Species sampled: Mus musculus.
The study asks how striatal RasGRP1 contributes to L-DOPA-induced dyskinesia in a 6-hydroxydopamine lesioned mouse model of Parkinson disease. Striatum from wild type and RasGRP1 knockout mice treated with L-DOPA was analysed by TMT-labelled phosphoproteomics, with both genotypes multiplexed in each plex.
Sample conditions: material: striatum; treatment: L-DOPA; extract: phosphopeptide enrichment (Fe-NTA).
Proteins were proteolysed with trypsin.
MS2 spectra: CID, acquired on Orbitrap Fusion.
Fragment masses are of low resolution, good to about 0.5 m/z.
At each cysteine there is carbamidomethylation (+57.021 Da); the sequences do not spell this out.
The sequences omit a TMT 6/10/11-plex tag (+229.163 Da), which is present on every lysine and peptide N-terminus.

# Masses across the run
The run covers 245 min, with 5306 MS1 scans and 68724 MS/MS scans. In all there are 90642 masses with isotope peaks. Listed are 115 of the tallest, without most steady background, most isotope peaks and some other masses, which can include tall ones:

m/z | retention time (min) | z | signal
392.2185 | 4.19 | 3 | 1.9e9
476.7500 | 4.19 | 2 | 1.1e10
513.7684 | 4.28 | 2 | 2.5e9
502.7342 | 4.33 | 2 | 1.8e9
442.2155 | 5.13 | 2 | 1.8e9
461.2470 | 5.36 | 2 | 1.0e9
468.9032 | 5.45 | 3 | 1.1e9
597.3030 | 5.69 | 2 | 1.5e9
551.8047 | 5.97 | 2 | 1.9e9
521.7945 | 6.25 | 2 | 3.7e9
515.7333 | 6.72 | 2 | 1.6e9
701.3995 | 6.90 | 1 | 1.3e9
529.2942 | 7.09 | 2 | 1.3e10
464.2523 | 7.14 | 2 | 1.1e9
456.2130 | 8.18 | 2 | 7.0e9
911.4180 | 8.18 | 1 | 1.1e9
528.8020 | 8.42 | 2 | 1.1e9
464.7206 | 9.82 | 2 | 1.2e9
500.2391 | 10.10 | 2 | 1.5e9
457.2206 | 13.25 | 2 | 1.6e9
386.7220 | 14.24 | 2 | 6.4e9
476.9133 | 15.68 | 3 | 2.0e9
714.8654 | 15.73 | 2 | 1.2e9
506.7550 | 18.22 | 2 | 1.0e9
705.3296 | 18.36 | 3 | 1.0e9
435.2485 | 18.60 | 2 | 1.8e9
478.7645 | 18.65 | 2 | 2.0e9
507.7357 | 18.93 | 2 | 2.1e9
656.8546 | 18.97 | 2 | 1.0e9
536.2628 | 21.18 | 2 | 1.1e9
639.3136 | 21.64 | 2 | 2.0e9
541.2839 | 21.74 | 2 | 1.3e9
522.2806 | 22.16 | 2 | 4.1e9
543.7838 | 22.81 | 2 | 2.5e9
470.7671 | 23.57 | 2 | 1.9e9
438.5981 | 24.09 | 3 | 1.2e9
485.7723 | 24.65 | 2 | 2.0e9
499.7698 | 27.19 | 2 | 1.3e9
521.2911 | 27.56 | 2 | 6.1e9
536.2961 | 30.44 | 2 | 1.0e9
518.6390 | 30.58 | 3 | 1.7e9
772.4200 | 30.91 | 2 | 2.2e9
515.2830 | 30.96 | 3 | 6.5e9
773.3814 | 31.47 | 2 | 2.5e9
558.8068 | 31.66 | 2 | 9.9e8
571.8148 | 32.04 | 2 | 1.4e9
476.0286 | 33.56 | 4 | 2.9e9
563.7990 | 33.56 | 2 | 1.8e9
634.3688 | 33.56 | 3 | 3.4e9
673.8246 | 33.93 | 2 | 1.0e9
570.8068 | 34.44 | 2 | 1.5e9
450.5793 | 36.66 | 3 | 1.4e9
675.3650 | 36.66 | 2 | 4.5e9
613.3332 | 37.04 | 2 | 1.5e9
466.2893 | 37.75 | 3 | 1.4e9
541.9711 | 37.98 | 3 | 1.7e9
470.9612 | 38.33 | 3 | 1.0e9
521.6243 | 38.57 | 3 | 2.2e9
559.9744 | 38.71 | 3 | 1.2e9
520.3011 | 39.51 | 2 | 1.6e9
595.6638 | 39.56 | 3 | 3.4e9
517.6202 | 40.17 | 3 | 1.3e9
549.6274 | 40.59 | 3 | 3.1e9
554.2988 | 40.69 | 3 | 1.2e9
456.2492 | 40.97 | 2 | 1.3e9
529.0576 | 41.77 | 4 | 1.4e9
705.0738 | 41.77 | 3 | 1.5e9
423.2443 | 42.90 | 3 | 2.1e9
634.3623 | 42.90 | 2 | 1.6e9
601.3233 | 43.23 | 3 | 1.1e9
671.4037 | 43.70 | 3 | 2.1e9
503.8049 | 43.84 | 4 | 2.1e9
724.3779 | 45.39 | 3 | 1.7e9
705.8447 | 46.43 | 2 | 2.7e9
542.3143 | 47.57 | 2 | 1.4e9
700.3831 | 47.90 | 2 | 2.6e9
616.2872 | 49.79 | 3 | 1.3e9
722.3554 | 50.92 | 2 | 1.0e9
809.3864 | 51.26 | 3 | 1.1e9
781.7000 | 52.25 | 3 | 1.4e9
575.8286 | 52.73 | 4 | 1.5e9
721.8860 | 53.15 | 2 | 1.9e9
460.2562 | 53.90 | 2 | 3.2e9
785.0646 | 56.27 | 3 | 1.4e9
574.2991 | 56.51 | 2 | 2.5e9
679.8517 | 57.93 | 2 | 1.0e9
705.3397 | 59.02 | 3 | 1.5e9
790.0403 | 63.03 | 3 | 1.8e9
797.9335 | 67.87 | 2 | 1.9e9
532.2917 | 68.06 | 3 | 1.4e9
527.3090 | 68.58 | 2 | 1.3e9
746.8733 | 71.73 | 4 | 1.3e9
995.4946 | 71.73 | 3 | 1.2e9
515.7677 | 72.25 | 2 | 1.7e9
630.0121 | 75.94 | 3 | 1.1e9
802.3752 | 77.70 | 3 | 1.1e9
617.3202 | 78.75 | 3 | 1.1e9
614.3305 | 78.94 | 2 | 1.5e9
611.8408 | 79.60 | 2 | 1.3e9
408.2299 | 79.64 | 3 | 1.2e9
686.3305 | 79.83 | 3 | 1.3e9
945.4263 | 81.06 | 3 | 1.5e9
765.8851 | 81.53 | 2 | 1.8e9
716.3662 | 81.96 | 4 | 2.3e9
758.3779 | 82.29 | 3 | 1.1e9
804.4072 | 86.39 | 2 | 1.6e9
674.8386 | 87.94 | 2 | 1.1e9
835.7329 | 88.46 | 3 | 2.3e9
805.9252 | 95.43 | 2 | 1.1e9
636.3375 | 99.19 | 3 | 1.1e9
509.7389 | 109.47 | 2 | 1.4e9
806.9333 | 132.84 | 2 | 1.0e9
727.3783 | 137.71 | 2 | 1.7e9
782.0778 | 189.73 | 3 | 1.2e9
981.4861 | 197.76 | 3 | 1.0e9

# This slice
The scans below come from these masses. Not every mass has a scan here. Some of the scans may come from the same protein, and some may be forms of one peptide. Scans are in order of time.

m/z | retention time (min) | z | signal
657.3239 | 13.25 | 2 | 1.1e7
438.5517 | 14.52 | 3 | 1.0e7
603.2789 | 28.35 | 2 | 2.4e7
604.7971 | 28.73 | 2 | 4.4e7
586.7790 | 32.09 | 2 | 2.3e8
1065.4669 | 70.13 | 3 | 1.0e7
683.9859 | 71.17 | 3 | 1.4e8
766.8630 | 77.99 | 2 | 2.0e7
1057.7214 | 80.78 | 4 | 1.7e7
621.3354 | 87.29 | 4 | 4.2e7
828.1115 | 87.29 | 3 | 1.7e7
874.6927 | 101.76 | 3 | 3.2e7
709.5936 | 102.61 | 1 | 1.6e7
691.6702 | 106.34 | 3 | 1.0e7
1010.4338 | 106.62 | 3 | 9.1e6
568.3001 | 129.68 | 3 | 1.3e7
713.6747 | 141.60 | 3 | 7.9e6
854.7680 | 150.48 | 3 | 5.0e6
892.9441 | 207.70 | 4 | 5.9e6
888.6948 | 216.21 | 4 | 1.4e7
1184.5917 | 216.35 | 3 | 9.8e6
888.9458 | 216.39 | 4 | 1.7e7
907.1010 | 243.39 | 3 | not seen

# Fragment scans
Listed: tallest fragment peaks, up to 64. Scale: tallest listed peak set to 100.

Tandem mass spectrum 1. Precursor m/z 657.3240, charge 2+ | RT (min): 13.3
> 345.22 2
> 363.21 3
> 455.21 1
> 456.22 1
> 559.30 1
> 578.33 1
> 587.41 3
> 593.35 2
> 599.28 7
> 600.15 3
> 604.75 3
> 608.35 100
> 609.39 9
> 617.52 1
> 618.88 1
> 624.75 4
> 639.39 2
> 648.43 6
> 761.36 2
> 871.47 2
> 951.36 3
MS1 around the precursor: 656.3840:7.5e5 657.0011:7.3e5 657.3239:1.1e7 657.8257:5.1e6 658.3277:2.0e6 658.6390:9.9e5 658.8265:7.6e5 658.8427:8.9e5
Peak labels: 363.21 [y3 +STR], 951.36 [b6], 455.21 [b2-H3PO4], 639.39 [b4-H3PO4], 608.35 [prec-H3PO4²⁺], 648.43 [prec-H2O²⁺]
Candidate peptides:
#1 RS[+79.9663]PSVDSTR [80%]
#2 RSPS[+79.9663]VDSTR [5%]
The fragments leave the site open.

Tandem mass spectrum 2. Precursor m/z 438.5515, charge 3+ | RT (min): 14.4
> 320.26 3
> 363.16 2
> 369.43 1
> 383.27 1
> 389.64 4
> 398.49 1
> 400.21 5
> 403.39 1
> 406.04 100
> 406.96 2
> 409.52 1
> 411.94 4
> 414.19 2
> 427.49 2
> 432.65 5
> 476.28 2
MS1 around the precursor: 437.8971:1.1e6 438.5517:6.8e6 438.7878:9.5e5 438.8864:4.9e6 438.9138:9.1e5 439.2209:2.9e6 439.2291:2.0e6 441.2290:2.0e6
Peak labels: 476.28 [b6²⁺], 320.26 [b4-H3PO4²⁺], 406.04 [prec-H3PO4³⁺]
Candidate peptides:
#1 RS[+79.9663]PSVDSTR [60%]
#2 RSPS[+79.9663]VDSTR [25%]
The fragments leave the site open.

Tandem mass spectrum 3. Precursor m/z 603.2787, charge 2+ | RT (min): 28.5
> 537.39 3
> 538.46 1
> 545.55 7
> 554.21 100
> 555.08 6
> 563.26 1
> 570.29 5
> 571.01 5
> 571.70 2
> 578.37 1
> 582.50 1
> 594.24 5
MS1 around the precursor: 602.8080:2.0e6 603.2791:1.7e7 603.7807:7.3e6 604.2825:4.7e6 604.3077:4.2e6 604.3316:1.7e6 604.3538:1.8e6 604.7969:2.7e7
Peak labels: 537.39 [y4], 594.24 [prec-H2O²⁺], 538.46 [y4 13C]
Candidate peptides:
#1 S[+79.9663]QGSSQFR [55%]
#2 SQGS[+79.9663]SQFR [30%]
The fragments leave the site open.

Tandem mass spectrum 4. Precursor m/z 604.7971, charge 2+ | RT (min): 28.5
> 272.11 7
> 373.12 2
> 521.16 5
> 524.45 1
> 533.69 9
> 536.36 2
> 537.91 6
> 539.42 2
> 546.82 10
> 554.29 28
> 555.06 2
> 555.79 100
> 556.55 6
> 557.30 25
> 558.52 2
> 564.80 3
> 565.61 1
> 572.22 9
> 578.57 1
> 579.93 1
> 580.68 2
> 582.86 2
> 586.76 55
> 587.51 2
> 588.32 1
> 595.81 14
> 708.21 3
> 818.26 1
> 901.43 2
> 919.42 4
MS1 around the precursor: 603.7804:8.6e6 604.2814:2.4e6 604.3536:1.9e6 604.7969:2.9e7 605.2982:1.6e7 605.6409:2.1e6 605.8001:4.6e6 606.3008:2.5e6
Peak labels: 272.11 [y2 +PR], 557.30 [y5 +PST], 554.29 [b4-H3PO4], 919.42 [b7-H2O], 555.79 [prec-H3PO4²⁺], 595.81 [prec-H2O²⁺]
Candidate peptides:
#1 GPTS[+79.9663]PSTPR [70%]
#2 GPT[+79.9663]SPSTPR [10%]
#3 GPTSPS[+79.9663]TPR [5%]
The fragments leave the site open.

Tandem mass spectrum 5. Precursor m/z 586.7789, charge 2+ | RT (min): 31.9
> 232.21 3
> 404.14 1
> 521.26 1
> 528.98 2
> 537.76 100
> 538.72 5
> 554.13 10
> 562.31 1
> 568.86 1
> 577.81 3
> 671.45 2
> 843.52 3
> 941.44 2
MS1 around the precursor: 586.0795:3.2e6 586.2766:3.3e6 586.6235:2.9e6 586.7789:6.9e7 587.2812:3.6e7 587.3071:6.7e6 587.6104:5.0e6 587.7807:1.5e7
Peak labels: 232.21 [y2 +GR], 941.44 [b7], 671.45 [b5-H3PO4], 843.52 [b7-H3PO4], 537.76 [prec-H3PO4²⁺], 577.81 [prec-H2O²⁺]
Candidate peptides:
#1 IS[+79.9663]TASGDGR [50%]
#2 IST[+79.9663]ASGDGR [30%]
#3 ISTAS[+79.9663]GDGR [5%]
The fragments leave the site open.

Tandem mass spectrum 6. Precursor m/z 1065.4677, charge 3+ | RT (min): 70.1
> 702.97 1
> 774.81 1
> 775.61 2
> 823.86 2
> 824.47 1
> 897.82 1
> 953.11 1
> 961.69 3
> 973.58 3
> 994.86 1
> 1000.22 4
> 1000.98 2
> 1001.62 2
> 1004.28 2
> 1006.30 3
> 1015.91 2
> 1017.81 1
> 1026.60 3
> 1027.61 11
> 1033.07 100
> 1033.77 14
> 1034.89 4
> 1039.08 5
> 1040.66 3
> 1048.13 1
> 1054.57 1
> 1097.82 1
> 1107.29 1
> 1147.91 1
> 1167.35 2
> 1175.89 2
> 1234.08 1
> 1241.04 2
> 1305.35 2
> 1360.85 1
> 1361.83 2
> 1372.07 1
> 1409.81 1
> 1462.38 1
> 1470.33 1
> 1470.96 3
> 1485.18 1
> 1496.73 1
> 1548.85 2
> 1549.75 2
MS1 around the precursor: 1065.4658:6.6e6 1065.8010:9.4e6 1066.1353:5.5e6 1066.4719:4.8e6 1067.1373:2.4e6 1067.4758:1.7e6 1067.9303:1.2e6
Peak labels: 1004.28 [b14²⁺], 1548.85 [y9-H3PO4], 1001.62 [y12-H2O²⁺], 1033.07 [prec-H3PO4³⁺], 1549.75 [y9-H3PO4 13C]
Candidate peptides:
#1 EEEEGGEGEEEDTKES[+79.9663]EEEEK [55%]
#2 EEEEGGEGEEEDT[+79.9663]KESEEEEK [35%]
The fragments leave the site open.

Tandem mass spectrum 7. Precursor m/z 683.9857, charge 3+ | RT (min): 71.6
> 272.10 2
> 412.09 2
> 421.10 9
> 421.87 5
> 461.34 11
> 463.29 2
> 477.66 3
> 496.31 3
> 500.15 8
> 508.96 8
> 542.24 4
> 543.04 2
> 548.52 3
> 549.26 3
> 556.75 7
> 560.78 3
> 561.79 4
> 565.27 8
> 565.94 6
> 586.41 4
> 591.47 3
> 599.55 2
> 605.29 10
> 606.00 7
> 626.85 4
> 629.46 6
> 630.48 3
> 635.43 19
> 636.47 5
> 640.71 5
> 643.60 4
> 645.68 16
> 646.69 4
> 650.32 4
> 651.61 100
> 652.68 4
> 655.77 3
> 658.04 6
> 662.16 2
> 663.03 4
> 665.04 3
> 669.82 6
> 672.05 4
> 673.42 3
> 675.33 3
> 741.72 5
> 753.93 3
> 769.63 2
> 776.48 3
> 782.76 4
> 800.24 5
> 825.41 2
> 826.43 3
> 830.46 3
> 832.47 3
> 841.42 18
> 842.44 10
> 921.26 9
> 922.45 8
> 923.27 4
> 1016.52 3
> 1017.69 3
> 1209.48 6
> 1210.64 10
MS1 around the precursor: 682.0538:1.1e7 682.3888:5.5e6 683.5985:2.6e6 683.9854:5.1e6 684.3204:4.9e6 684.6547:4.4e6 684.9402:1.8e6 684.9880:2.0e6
Peak labels: no ion series assigned
Candidate peptides: unidentified

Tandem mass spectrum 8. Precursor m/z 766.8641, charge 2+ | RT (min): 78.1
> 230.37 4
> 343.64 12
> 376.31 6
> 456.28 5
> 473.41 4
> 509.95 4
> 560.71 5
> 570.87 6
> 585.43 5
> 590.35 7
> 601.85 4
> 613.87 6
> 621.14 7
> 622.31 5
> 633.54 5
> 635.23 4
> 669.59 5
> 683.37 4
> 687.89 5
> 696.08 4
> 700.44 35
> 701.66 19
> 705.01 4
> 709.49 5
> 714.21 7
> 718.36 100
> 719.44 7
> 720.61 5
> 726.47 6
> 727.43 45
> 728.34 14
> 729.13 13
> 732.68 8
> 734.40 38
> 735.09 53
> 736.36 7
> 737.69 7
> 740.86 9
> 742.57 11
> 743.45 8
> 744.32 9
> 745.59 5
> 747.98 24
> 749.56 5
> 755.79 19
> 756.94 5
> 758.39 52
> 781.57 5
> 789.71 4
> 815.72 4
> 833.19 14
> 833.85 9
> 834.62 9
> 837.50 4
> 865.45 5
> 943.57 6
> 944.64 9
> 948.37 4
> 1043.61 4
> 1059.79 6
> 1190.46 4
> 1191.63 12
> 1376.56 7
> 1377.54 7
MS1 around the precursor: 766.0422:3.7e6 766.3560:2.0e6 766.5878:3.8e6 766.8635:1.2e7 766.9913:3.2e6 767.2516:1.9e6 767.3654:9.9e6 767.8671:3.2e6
Peak labels: 590.35 [y4], 833.19 [y6 +NE], 948.37 [y7 +D], 1190.46 [y9 +IE], 456.28 [b2 +LI], 585.43 [b3 +E], 700.44 [b4 +D], 943.57 [b6 +NE], 718.36 [prec-H3PO4²⁺]
Candidate peptides:
#1 LIEDNEYT[+79.9663]AR [80%]
#2 LIEDNEY[+79.9663]TAR [15%]
The fragments leave the site open.

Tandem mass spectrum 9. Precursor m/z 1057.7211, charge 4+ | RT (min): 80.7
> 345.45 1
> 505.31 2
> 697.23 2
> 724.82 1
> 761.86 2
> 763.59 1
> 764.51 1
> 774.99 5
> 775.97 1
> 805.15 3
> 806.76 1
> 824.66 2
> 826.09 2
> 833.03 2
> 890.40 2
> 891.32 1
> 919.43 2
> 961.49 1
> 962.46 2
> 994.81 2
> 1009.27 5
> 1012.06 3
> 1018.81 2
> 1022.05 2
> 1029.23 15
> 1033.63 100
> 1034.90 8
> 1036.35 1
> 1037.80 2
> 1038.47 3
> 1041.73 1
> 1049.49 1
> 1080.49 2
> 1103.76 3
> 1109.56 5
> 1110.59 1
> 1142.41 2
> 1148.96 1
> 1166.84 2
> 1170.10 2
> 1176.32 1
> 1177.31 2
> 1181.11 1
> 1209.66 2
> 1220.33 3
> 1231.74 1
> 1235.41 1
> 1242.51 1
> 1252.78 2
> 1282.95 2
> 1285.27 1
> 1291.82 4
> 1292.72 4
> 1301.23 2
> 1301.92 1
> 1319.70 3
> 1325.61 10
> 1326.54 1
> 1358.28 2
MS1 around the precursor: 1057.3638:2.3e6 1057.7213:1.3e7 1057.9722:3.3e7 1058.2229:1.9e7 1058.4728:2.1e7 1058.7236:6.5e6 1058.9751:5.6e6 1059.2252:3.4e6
Peak labels: 1103.76 [y14²⁺], 805.15 [b5], 890.40 [b11²⁺], 1012.06 [b14²⁺ +GGE], 1291.82 [b19²⁺], 774.99 [y9-H3PO4²⁺], 1080.49 [b23-H3PO4³⁺], 1033.63 [prec-H3PO4⁴⁺]
Candidate peptides:
#1 DESEDTKEEEEGGEGEEEDTKES[+79.9663]EEEEK [65%]
#2 DESEDTKEEEEGGEGEEEDT[+79.9663]KESEEEEK [25%]
The fragments leave the site open.

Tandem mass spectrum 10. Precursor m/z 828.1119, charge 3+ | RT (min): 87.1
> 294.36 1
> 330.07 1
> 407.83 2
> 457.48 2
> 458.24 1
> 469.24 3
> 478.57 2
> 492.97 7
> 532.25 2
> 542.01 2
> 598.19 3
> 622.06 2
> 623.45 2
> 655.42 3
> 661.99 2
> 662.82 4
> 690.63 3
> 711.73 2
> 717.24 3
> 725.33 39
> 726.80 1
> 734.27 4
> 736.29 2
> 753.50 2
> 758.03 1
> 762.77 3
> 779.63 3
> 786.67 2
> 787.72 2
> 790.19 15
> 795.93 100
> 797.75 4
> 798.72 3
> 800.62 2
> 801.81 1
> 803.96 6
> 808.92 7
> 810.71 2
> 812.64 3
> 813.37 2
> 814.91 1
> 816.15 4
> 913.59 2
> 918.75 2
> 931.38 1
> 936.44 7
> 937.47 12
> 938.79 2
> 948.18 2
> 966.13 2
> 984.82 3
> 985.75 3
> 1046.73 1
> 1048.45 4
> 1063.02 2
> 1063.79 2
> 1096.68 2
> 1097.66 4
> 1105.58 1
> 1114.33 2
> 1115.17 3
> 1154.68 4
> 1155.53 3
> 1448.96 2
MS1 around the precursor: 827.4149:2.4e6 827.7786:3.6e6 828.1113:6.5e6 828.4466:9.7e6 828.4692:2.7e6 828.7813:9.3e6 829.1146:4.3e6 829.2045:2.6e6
Peak labels: 936.44 [y8], 407.83 [b3²⁺ +KVQ], 913.59 [b4 +V], 984.82 [b5 +A], 492.97 [b5²⁺], 598.19 [b7²⁺ +PL], 690.63 [b9²⁺ +QG], 1154.68 [b17²⁺], 1063.79 [b6-H2O], 1448.96 [b10-H3PO4], 1048.45 [b16-H3PO4²⁺], 725.33 [b10-H3PO4²⁺ or y6-NH3], 795.93 [prec-H3PO4³⁺]
Candidate peptides:
#1 KVQVAPLQGS[+79.9663]PPLSHDDR [95%]

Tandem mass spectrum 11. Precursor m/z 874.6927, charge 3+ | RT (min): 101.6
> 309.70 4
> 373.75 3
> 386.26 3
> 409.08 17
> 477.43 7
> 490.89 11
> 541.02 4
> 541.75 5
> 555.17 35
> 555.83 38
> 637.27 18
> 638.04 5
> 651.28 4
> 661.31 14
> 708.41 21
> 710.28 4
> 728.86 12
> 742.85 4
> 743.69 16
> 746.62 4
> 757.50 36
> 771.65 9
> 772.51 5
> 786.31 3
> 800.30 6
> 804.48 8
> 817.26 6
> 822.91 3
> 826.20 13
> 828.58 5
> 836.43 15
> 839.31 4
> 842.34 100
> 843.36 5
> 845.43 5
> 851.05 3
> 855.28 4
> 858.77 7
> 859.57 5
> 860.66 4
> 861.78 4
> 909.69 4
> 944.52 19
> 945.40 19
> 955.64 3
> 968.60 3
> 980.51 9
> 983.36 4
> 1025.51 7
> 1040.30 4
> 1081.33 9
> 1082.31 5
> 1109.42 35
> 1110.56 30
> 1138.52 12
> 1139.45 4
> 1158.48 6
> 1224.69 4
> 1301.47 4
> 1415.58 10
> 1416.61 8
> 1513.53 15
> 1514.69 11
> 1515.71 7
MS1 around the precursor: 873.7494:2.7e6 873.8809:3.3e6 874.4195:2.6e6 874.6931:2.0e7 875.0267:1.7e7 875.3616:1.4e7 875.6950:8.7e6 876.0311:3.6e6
Peak labels: 637.27 [y5], 804.48 [y6 +S[+79.9663]], 1081.33 [y9 +GGY], 1138.52 [y10 +G], 1301.47 [y11 +Y], 651.28 [y11²⁺], 1513.53 [y13 +PD], 757.50 [y13²⁺], 373.75 [b4²⁺], 817.26 [b5 +A], 409.08 [b5²⁺], 980.51 [b6 +Y], 490.89 [b6²⁺], 1109.42 [b7 +E], 555.17 [b7²⁺], 661.31 [b9²⁺ +PD], 742.85 [b10²⁺ +Y], 771.65 [b11²⁺ +G], 828.58 [b13²⁺ +GG], 1224.69 [b19²⁺], 786.31 [y6-H2O], 983.36 [y9-H3PO4], 1040.30 [y10-H3PO4], 1415.58 [y13-H3PO4], 708.41 [y13-H3PO4²⁺], 944.52 [b15-H3PO4²⁺], 842.34 [prec-H3PO4³⁺], 1082.31 [y9 13C], 1110.56 [b7 13C], 1139.45 [y10 13C], 1514.69 [y13 13C]
Candidate peptides:
#1 SYHEAYEPDYGGGYS[+79.9663]PSYDR [98%]

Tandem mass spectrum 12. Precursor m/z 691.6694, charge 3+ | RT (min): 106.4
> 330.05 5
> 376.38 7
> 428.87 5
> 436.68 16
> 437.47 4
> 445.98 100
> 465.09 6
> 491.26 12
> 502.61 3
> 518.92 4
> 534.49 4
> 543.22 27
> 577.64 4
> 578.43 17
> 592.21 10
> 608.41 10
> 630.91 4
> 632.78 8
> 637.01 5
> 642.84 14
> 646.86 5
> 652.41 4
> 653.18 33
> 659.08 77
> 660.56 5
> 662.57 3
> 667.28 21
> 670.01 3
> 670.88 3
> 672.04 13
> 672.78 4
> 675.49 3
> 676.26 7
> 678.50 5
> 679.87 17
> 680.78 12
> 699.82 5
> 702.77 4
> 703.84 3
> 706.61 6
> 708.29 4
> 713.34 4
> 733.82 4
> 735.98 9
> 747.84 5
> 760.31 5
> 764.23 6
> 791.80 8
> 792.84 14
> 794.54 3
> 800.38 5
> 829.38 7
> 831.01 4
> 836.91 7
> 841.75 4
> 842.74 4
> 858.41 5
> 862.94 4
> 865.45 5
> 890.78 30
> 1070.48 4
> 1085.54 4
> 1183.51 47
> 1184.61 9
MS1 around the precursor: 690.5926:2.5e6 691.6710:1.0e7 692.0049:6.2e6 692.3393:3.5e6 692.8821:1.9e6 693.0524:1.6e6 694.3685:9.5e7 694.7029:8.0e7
Peak labels: 376.38 [y1 +K], 491.26 [y2 +D], 578.43 [y3 +S], 706.61 [y4 +Q], 890.78 [y6 +PS], 445.98 [y6²⁺], 502.61 [y7²⁺ +L], 608.41 [y9²⁺ +PD], 858.41 [b5], 1070.48 [b7 +PD], 1183.51 [b8 +L], 1085.54 [b8-H3PO4], 543.22 [b8-H3PO4²⁺], 592.21 [b9-H3PO4²⁺ or b8²⁺], 659.08 [prec-H3PO4³⁺], 1184.61 [b8 13C]
Candidate peptides:
#1 LTS[+79.9663]SCPDLPSQSDK [40%]
#2 LTSS[+79.9663]CPDLPSQSDK [30%]
#3 LT[+79.9663]SSCPDLPSQSDK [25%]
The fragments leave the site open.

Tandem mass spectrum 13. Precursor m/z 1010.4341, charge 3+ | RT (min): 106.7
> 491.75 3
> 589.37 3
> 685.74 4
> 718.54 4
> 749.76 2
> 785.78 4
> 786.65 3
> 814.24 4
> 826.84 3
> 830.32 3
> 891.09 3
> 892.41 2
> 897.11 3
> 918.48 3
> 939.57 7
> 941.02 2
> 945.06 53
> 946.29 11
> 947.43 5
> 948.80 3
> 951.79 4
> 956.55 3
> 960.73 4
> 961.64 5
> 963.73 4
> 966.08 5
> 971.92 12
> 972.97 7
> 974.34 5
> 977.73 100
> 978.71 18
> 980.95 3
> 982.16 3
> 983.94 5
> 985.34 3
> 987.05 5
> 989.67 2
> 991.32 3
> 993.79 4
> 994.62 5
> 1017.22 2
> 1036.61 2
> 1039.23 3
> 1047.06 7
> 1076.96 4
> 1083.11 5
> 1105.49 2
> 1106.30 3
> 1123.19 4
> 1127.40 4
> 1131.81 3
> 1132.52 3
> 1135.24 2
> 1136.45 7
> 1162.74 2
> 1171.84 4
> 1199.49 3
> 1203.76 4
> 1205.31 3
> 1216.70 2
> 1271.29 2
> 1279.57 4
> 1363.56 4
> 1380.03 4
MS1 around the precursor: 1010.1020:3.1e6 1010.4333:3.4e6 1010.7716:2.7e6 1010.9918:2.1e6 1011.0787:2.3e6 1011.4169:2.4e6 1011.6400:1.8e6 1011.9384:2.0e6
Peak labels: no ion series assigned
Candidate peptides: no reliable match

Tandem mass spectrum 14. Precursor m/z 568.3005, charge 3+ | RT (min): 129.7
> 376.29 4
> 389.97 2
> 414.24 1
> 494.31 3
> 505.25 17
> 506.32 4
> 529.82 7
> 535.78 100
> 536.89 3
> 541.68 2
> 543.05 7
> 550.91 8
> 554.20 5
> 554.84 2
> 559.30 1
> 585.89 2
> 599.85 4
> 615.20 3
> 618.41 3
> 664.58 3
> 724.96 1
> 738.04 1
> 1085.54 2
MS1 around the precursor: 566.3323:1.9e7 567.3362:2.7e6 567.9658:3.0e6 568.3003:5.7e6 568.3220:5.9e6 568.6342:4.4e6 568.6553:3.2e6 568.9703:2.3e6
Peak labels: 376.29 [y1 +K], 505.25 [y2 +E], 618.41 [y3 +I], 389.97 [y4²⁺ +C], 1085.54 [b7], 599.85 [b8²⁺ +I], 664.58 [b9²⁺ +E], 494.31 [b7-H3PO4²⁺], 550.91 [b8-H3PO4²⁺], 615.20 [b9-H3PO4²⁺], 535.78 [prec-H3PO4³⁺], 506.32 [y2 13C]
Candidate peptides:
#1 LSLS[+79.9663]TNCIEK [35%]
#2 LS[+79.9663]LSTNCIEK [30%]
#3 LSLST[+79.9663]NCIEK [30%]
The fragments leave the site open.

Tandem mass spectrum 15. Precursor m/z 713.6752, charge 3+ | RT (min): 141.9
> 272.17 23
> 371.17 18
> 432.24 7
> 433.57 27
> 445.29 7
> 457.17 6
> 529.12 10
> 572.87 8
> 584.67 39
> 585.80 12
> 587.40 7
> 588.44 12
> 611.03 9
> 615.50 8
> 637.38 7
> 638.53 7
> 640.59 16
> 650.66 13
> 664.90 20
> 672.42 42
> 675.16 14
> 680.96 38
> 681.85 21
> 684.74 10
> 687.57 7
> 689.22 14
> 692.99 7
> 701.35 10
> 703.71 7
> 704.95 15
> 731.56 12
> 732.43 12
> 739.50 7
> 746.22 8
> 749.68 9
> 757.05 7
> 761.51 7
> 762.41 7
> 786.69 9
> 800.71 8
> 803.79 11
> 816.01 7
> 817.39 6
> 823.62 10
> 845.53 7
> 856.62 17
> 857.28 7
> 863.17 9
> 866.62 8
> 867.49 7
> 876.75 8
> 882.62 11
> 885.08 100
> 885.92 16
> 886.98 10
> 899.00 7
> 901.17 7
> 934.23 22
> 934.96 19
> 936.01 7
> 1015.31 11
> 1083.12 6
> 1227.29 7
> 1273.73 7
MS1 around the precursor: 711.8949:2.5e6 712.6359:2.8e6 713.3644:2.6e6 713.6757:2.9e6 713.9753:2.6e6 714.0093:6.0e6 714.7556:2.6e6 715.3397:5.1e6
Peak labels: 272.17 [y2 +PR], 371.17 [y3 +V], 762.41 [y7], 432.24 [y8²⁺ +T], 899.00 [y15²⁺], 457.17 [b2 +IN], 689.22 [b9²⁺], 746.22 [b11²⁺ +GG], 803.79 [b12²⁺ +N], 885.08 [b13²⁺ +Y], 701.35 [b4-H2O], 934.23 [y9 or b14²⁺]
Candidate peptides:
#1 INVYY[+79.9663]NEATGGNYVPR [45%]
#2 INVY[+79.9663]YNEATGGNYVPR [40%]
The fragments leave the site open.

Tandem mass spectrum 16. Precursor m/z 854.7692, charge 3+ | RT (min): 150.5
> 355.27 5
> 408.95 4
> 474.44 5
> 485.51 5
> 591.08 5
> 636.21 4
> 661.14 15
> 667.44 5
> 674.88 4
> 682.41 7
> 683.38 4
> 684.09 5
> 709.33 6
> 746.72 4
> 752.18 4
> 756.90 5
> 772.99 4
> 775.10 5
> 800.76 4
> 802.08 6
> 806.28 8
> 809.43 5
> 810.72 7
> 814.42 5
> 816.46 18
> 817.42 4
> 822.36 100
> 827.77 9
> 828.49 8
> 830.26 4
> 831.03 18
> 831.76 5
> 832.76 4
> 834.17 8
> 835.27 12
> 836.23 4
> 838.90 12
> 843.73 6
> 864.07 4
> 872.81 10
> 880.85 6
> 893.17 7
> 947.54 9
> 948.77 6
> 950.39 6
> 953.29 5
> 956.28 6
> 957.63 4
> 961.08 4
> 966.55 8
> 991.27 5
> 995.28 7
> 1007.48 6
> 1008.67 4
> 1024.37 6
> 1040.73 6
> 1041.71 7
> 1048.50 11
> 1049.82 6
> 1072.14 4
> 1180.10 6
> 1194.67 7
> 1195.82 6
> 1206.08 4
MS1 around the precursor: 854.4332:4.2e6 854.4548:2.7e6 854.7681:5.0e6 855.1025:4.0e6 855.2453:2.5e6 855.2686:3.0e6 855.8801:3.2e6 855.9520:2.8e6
Peak labels: 947.54 [y8], 674.88 [y12²⁺], 636.21 [b4], 816.46 [y7-H2O], 814.42 [b6-H2O]
Candidate peptides:
#1 YEGGVPEPRPGSCITDSLRSR [65%]

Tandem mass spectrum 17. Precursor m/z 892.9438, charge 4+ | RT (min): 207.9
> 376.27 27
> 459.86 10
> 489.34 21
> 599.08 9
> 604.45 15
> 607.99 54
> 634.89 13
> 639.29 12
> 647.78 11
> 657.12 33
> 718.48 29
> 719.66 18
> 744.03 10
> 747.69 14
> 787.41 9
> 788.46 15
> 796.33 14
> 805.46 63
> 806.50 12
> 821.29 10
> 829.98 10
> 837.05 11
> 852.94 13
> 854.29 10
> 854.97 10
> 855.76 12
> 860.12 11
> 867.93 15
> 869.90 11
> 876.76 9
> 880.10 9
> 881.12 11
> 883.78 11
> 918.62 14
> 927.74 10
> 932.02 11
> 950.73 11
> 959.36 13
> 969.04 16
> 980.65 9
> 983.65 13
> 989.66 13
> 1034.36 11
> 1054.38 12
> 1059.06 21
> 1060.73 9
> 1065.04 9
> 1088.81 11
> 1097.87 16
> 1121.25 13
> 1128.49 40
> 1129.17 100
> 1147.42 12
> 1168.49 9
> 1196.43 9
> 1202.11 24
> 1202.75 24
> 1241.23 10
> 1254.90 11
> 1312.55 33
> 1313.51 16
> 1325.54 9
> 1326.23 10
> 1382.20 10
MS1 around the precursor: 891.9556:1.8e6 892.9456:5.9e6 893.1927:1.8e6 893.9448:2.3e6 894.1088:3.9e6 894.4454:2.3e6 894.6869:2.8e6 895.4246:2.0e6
Peak labels: 376.27 [y1 +K], 489.34 [y2 +L], 604.45 [y3 +D], 718.48 [y4 +N], 805.46 [y5 +S], 918.62 [y6 +I], 459.86 [y6²⁺], 989.66 [y7 +A], 1060.73 [y8 +A], 1128.49 [y19²⁺], 1202.11 [y20²⁺ +M[+15.9949]], 821.29 [b5], 1312.55 [b10], 657.12 [b10²⁺], 869.90 [b14²⁺], 983.65 [b16²⁺ +NL], 1254.90 [b21²⁺], 1325.54 [b23²⁺ +AA], 1382.20 [b24²⁺ +I], 788.46 [y5-NH3], 806.50 [y5 13C], 1313.51 [b10 13C]
Candidate peptides:
#1 SY[+79.9663]SSSSGSLM[+15.9949]PSLENLDLSQVAAISNDLK picked at isotope +1 [30%]
#2 SYS[+79.9663]SSSGSLM[+15.9949]PSLENLDLSQVAAISNDLK picked at isotope +1 [15%]
#3 SYSS[+79.9663]SSGSLM[+15.9949]PSLENLDLSQVAAISNDLK picked at isotope +1 [15%]
#4 SYSSS[+79.9663]SGSLM[+15.9949]PSLENLDLSQVAAISNDLK picked at isotope +1 [10%]
The fragments leave the site open.

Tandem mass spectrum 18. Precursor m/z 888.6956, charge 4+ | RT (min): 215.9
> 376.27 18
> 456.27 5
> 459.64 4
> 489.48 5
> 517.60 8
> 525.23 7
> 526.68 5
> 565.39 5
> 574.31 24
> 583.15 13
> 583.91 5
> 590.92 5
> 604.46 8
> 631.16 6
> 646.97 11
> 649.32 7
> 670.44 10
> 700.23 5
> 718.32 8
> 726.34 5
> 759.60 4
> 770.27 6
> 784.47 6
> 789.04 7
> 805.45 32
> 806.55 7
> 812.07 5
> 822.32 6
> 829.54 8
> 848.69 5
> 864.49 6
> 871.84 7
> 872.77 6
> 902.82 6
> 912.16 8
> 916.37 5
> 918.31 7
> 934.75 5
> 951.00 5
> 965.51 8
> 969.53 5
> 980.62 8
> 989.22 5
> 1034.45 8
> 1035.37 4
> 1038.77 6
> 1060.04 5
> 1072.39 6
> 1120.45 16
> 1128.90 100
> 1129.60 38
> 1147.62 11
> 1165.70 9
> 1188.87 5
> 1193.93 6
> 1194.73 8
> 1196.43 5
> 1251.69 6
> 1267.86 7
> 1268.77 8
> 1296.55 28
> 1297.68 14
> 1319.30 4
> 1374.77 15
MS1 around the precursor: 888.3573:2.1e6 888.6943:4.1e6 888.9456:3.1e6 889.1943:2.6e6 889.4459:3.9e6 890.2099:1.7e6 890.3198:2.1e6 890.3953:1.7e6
Peak labels: 376.27 [y1 +K], 489.48 [y2 +L], 604.46 [y3 +D], 718.32 [y4 +N], 805.45 [y5 +S], 1374.77 [y11], 1128.90 [y19²⁺], 646.97 [b3 +SY[+79.9663]S], 965.51 [b7], 1165.70 [b9 +SL], 583.15 [b9²⁺], 1296.55 [b10 +M], 1120.45 [y19-NH3²⁺], 1034.45 [b8-H2O], 1147.62 [b9-H2O], 806.55 [y5 13C], 1035.37 [b8-H2O 13C], 1297.68 [b10 13C]
Candidate peptides:
#1 SY[+79.9663]SSSSGSLMPSLENLDLSQVAAISNDLK [45%]
#2 S[+79.9663]YSSSSGSLMPSLENLDLSQVAAISNDLK [10%]
#3 SYS[+79.9663]SSSGSLMPSLENLDLSQVAAISNDLK [10%]
#4 SYSS[+79.9663]SSGSLMPSLENLDLSQVAAISNDLK [10%]
The fragments leave the site open.

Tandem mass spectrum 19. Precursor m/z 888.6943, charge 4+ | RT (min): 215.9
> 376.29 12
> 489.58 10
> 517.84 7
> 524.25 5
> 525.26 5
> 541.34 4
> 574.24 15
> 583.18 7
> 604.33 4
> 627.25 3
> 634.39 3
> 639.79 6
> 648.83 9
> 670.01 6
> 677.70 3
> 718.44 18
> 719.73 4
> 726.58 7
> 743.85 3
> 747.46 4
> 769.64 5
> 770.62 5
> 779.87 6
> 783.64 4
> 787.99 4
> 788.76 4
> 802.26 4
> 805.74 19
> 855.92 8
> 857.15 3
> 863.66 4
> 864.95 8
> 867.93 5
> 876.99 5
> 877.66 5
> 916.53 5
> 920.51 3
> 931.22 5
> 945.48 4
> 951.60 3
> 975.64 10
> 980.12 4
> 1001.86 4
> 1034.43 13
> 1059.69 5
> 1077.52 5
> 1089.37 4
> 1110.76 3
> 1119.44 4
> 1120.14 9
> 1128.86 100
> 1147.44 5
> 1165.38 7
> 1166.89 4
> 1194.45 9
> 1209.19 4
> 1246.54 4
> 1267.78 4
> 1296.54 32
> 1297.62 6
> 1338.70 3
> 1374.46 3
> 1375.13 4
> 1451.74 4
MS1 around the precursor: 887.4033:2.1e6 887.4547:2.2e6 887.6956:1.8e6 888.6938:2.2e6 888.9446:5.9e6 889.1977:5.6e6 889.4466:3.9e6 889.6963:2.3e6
Peak labels: 376.29 [y1 +K], 489.58 [y2 +L], 604.33 [y3 +D], 718.44 [y4 +N], 805.74 [y5 +S], 980.12 [y16²⁺], 1128.86 [y19²⁺ +PSL], 1194.45 [y20²⁺ +M], 1165.38 [b9], 1296.54 [b10 +M], 648.83 [b10²⁺], 975.64 [b16²⁺], 1246.54 [b21²⁺], 1034.43 [b8-H2O], 1147.44 [b9-H2O], 1297.62 [b10 13C]
Candidate peptides:
#1 SY[+79.9663]SSSSGSLMPSLENLDLSQVAAISNDLK [65%]
#2 SYSSSS[+79.9663]GSLMPSLENLDLSQVAAISNDLK [5%]
#3 SYSSS[+79.9663]SGSLMPSLENLDLSQVAAISNDLK [5%]
The fragments leave the site open.

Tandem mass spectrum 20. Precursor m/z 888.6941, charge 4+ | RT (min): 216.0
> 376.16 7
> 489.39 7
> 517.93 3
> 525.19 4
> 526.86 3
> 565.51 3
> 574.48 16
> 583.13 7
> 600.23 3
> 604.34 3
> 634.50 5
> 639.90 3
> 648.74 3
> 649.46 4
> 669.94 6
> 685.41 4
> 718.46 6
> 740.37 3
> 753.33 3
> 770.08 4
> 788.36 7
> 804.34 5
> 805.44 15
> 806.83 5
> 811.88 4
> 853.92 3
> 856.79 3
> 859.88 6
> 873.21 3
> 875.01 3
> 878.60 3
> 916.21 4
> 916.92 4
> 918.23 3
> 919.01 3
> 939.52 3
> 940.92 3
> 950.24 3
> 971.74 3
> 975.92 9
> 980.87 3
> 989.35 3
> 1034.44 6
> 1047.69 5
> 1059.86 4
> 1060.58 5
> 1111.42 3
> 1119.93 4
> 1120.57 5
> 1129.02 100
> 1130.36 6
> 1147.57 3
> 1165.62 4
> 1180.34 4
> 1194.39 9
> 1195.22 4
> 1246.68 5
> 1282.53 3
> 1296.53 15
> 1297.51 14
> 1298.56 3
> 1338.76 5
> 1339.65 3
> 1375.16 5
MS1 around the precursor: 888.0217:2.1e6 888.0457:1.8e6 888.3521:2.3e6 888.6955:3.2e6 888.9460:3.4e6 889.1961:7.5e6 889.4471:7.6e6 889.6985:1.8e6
Peak labels: 489.39 [y2 +LK], 604.34 [y3 +D], 718.46 [y4 +N], 805.44 [y5 +S], 1060.58 [y8 +AAI], 1129.02 [y19²⁺], 1194.39 [y20²⁺ +M], 1165.62 [b9], 1296.53 [b10 +M], 919.01 [b15²⁺], 975.92 [b16²⁺ +L], 1246.68 [b21²⁺], 1034.44 [b8-H2O], 574.48 [b9-H2O²⁺], 1297.51 [b10 13C]
Candidate peptides:
#1 SY[+79.9663]SSSSGSLMPSLENLDLSQVAAISNDLK [80%]

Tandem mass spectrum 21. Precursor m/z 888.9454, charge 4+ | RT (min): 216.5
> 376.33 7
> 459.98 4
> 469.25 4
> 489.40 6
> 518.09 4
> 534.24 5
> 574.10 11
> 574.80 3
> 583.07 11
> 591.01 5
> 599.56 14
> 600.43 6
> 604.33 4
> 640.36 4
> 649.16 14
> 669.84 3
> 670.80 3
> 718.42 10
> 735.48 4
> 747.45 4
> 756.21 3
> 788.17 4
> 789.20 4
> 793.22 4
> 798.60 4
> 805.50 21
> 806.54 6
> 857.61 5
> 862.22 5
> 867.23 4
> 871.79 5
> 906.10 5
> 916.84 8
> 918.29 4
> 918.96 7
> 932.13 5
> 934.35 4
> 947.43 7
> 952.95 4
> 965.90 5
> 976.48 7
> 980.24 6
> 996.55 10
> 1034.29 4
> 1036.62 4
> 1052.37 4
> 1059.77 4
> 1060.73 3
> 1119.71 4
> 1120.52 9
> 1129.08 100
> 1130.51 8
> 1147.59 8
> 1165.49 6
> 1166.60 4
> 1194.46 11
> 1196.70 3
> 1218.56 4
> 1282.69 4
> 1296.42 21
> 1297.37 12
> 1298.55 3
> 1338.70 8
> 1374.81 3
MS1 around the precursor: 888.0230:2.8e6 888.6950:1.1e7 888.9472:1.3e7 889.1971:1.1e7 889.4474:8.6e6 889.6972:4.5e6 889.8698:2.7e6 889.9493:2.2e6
Peak labels: 376.33 [y1 +K], 489.40 [y2 +L], 604.33 [y3 +D], 718.42 [y4 +N], 805.50 [y5 +S], 1374.81 [y11], 980.24 [y16²⁺], 1036.62 [y17²⁺ +L], 1129.08 [y19²⁺ +PS], 1194.46 [y20²⁺ +M], 1052.37 [b8], 1165.49 [b9 +L], 918.96 [b15²⁺], 947.43 [b7-H2O], 1147.59 [b9-H2O], 806.54 [y5 13C], 1166.60 [b9 13C]
Candidate peptides:
#1 SY[+79.9663]SSSSGSLMPSLENLDLSQVAAISNDLK picked at isotope +1 [25%]
#2 S[+79.9663]YSSSSGSLMPSLENLDLSQVAAISNDLK picked at isotope +1 [15%]
#3 SYSSS[+79.9663]SGSLMPSLENLDLSQVAAISNDLK picked at isotope +1 [15%]
#4 SYSS[+79.9663]SSGSLMPSLENLDLSQVAAISNDLK picked at isotope +1 [10%]
The fragments leave the site open.

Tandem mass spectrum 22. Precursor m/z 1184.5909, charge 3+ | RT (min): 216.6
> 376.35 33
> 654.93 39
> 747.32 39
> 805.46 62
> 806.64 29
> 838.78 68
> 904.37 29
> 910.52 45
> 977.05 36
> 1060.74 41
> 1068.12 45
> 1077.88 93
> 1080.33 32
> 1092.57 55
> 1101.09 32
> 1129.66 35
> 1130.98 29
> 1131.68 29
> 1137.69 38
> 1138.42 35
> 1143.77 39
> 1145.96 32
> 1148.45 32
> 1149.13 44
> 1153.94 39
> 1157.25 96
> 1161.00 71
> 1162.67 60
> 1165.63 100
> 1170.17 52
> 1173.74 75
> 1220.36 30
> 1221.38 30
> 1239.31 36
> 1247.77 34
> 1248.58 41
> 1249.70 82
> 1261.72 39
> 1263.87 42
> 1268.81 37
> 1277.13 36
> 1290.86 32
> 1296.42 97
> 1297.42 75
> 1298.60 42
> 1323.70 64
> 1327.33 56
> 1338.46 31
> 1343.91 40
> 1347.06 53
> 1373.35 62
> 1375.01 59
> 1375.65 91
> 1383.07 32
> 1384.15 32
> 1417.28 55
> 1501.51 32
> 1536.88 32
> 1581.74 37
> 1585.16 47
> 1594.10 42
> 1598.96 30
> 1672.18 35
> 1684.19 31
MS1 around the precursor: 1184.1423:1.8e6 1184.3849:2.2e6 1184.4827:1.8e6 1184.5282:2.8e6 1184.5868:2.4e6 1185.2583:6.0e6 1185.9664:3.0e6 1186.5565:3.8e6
Peak labels: 376.35 [y1 +K], 805.46 [y5], 1060.74 [y8 +AAI], 1375.01 [y11 +SQV], 1080.33 [y18²⁺], 1536.88 [y27²⁺], 1165.63 [b9], 1296.42 [b10 +M], 1268.81 [b23-H3PO4²⁺], 806.64 [y5 13C], 1297.42 [b10 13C]
Candidate peptides:
#1 SYSSS[+79.9663]SGSLMPSLENLDLSQVAAISNDLK [15%]
#2 SYSS[+79.9663]SSGSLMPSLENLDLSQVAAISNDLK [15%]
#3 SYS[+79.9663]SSSGSLMPSLENLDLSQVAAISNDLK [15%]
#4 SYSSSS[+79.9663]GSLMPSLENLDLSQVAAISNDLK [15%]
The fragments leave the site open.

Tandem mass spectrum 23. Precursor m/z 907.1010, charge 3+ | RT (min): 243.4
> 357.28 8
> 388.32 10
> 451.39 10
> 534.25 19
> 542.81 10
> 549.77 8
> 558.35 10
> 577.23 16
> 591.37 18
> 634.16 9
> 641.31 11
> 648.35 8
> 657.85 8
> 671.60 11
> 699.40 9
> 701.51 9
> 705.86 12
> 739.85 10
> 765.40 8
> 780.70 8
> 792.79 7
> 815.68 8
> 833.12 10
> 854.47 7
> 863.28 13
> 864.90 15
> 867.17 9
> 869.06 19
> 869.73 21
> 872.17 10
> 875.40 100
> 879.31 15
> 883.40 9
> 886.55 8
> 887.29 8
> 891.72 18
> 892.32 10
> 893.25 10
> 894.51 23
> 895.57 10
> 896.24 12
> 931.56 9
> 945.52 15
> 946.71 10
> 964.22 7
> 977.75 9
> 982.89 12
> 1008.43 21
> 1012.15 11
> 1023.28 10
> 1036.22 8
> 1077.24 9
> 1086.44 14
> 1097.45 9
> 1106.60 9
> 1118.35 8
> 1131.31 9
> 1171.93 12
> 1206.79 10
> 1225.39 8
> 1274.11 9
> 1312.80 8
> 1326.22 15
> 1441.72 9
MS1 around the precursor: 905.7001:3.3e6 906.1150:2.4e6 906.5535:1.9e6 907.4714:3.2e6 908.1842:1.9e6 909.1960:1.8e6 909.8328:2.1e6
Peak labels: no ion series assigned
Candidate peptides: unidentified

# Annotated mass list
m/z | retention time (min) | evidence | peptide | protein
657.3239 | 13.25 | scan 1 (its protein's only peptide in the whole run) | RS[+79.9663]PSVDSTR (site uncertain) | Arvcf (rests on one peptide)
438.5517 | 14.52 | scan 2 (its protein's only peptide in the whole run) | RS[+79.9663]PSVDSTR (site uncertain) | Arvcf (rests on one peptide)
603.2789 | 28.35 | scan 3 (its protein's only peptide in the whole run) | S[+79.9663]QGSSQFR (site uncertain) | Ppp2r5a (rests on one peptide)
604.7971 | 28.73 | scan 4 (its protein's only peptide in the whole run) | GPTS[+79.9663]PSTPR (site uncertain) | Npdc1 (rests on one peptide)
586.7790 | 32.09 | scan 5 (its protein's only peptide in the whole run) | IS[+79.9663]TASGDGR (site uncertain) | Gnas (rests on one peptide)
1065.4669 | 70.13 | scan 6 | EEEEGGEGEEEDTKES[+79.9663]EEEEK (site uncertain) | Nefl
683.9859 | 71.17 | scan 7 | no label | -
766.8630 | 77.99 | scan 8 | LIEDNEYT[+79.9663]AR (site uncertain) | Src (or a close relative)
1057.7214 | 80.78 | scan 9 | DESEDTKEEEEGGEGEEEDTKES[+79.9663]EEEEK (site uncertain) | Nefl
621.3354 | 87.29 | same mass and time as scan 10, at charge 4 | KVQVAPLQGS[+79.9663]PPLSHDDR | Tjp2
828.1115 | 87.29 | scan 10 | KVQVAPLQGS[+79.9663]PPLSHDDR | Tjp2
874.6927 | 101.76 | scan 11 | SYHEAYEPDYGGGYS[+79.9663]PSYDR | Tjp2
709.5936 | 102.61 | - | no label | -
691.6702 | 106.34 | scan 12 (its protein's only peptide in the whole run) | LTS[+79.9663]SCPDLPSQSDK (site uncertain) | Stx17 (rests on one peptide)
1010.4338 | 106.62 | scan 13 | no label | -
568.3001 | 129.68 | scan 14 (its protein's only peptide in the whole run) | LSLS[+79.9663]TNCIEK (site uncertain) | Dnal1 (rests on one peptide)
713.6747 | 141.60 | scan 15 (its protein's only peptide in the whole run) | INVYY[+79.9663]NEATGGNYVPR (site uncertain) | Tubb4a (rests on one peptide)
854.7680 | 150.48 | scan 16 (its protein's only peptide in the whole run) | YEGGVPEPRPGSCITDSLRSR (uncertain) | Sema4g, if the peptide is right (rests on one peptide)
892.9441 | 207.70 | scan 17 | SY[+79.9663]SSSSGSLM[+15.9949]PSLENLDLSQVAAISNDLK picked at isotope +1 (only a guess) | Nefl, if the peptide is right
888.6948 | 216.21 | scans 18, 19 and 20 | SY[+79.9663]SSSSGSLMPSLENLDLSQVAAISNDLK (uncertain) | Nefl, if the peptide is right
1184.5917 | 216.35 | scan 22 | SYSSS[+79.9663]SGSLMPSLENLDLSQVAAISNDLK (only a guess) | Nefl, if the peptide is right
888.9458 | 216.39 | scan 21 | SY[+79.9663]SSSSGSLMPSLENLDLSQVAAISNDLK picked at isotope +1 (only a guess) | Nefl, if the peptide is right
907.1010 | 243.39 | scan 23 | no label | -

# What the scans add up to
- Scans 6 and 9: 2 peptides of Neurofilament light polypeptide (Nefl, P08551). These scans cover residues 501-528 of its 543 residues. Scans 17, 18, 19, 20, 21 and 22 may belong here too.
- Scans 10 and 11: 2 peptides of Tight junction protein 2 (Tjp2, Q9Z0U1). These scans cover residues 98-115 and 225-244 of its 1167 residues.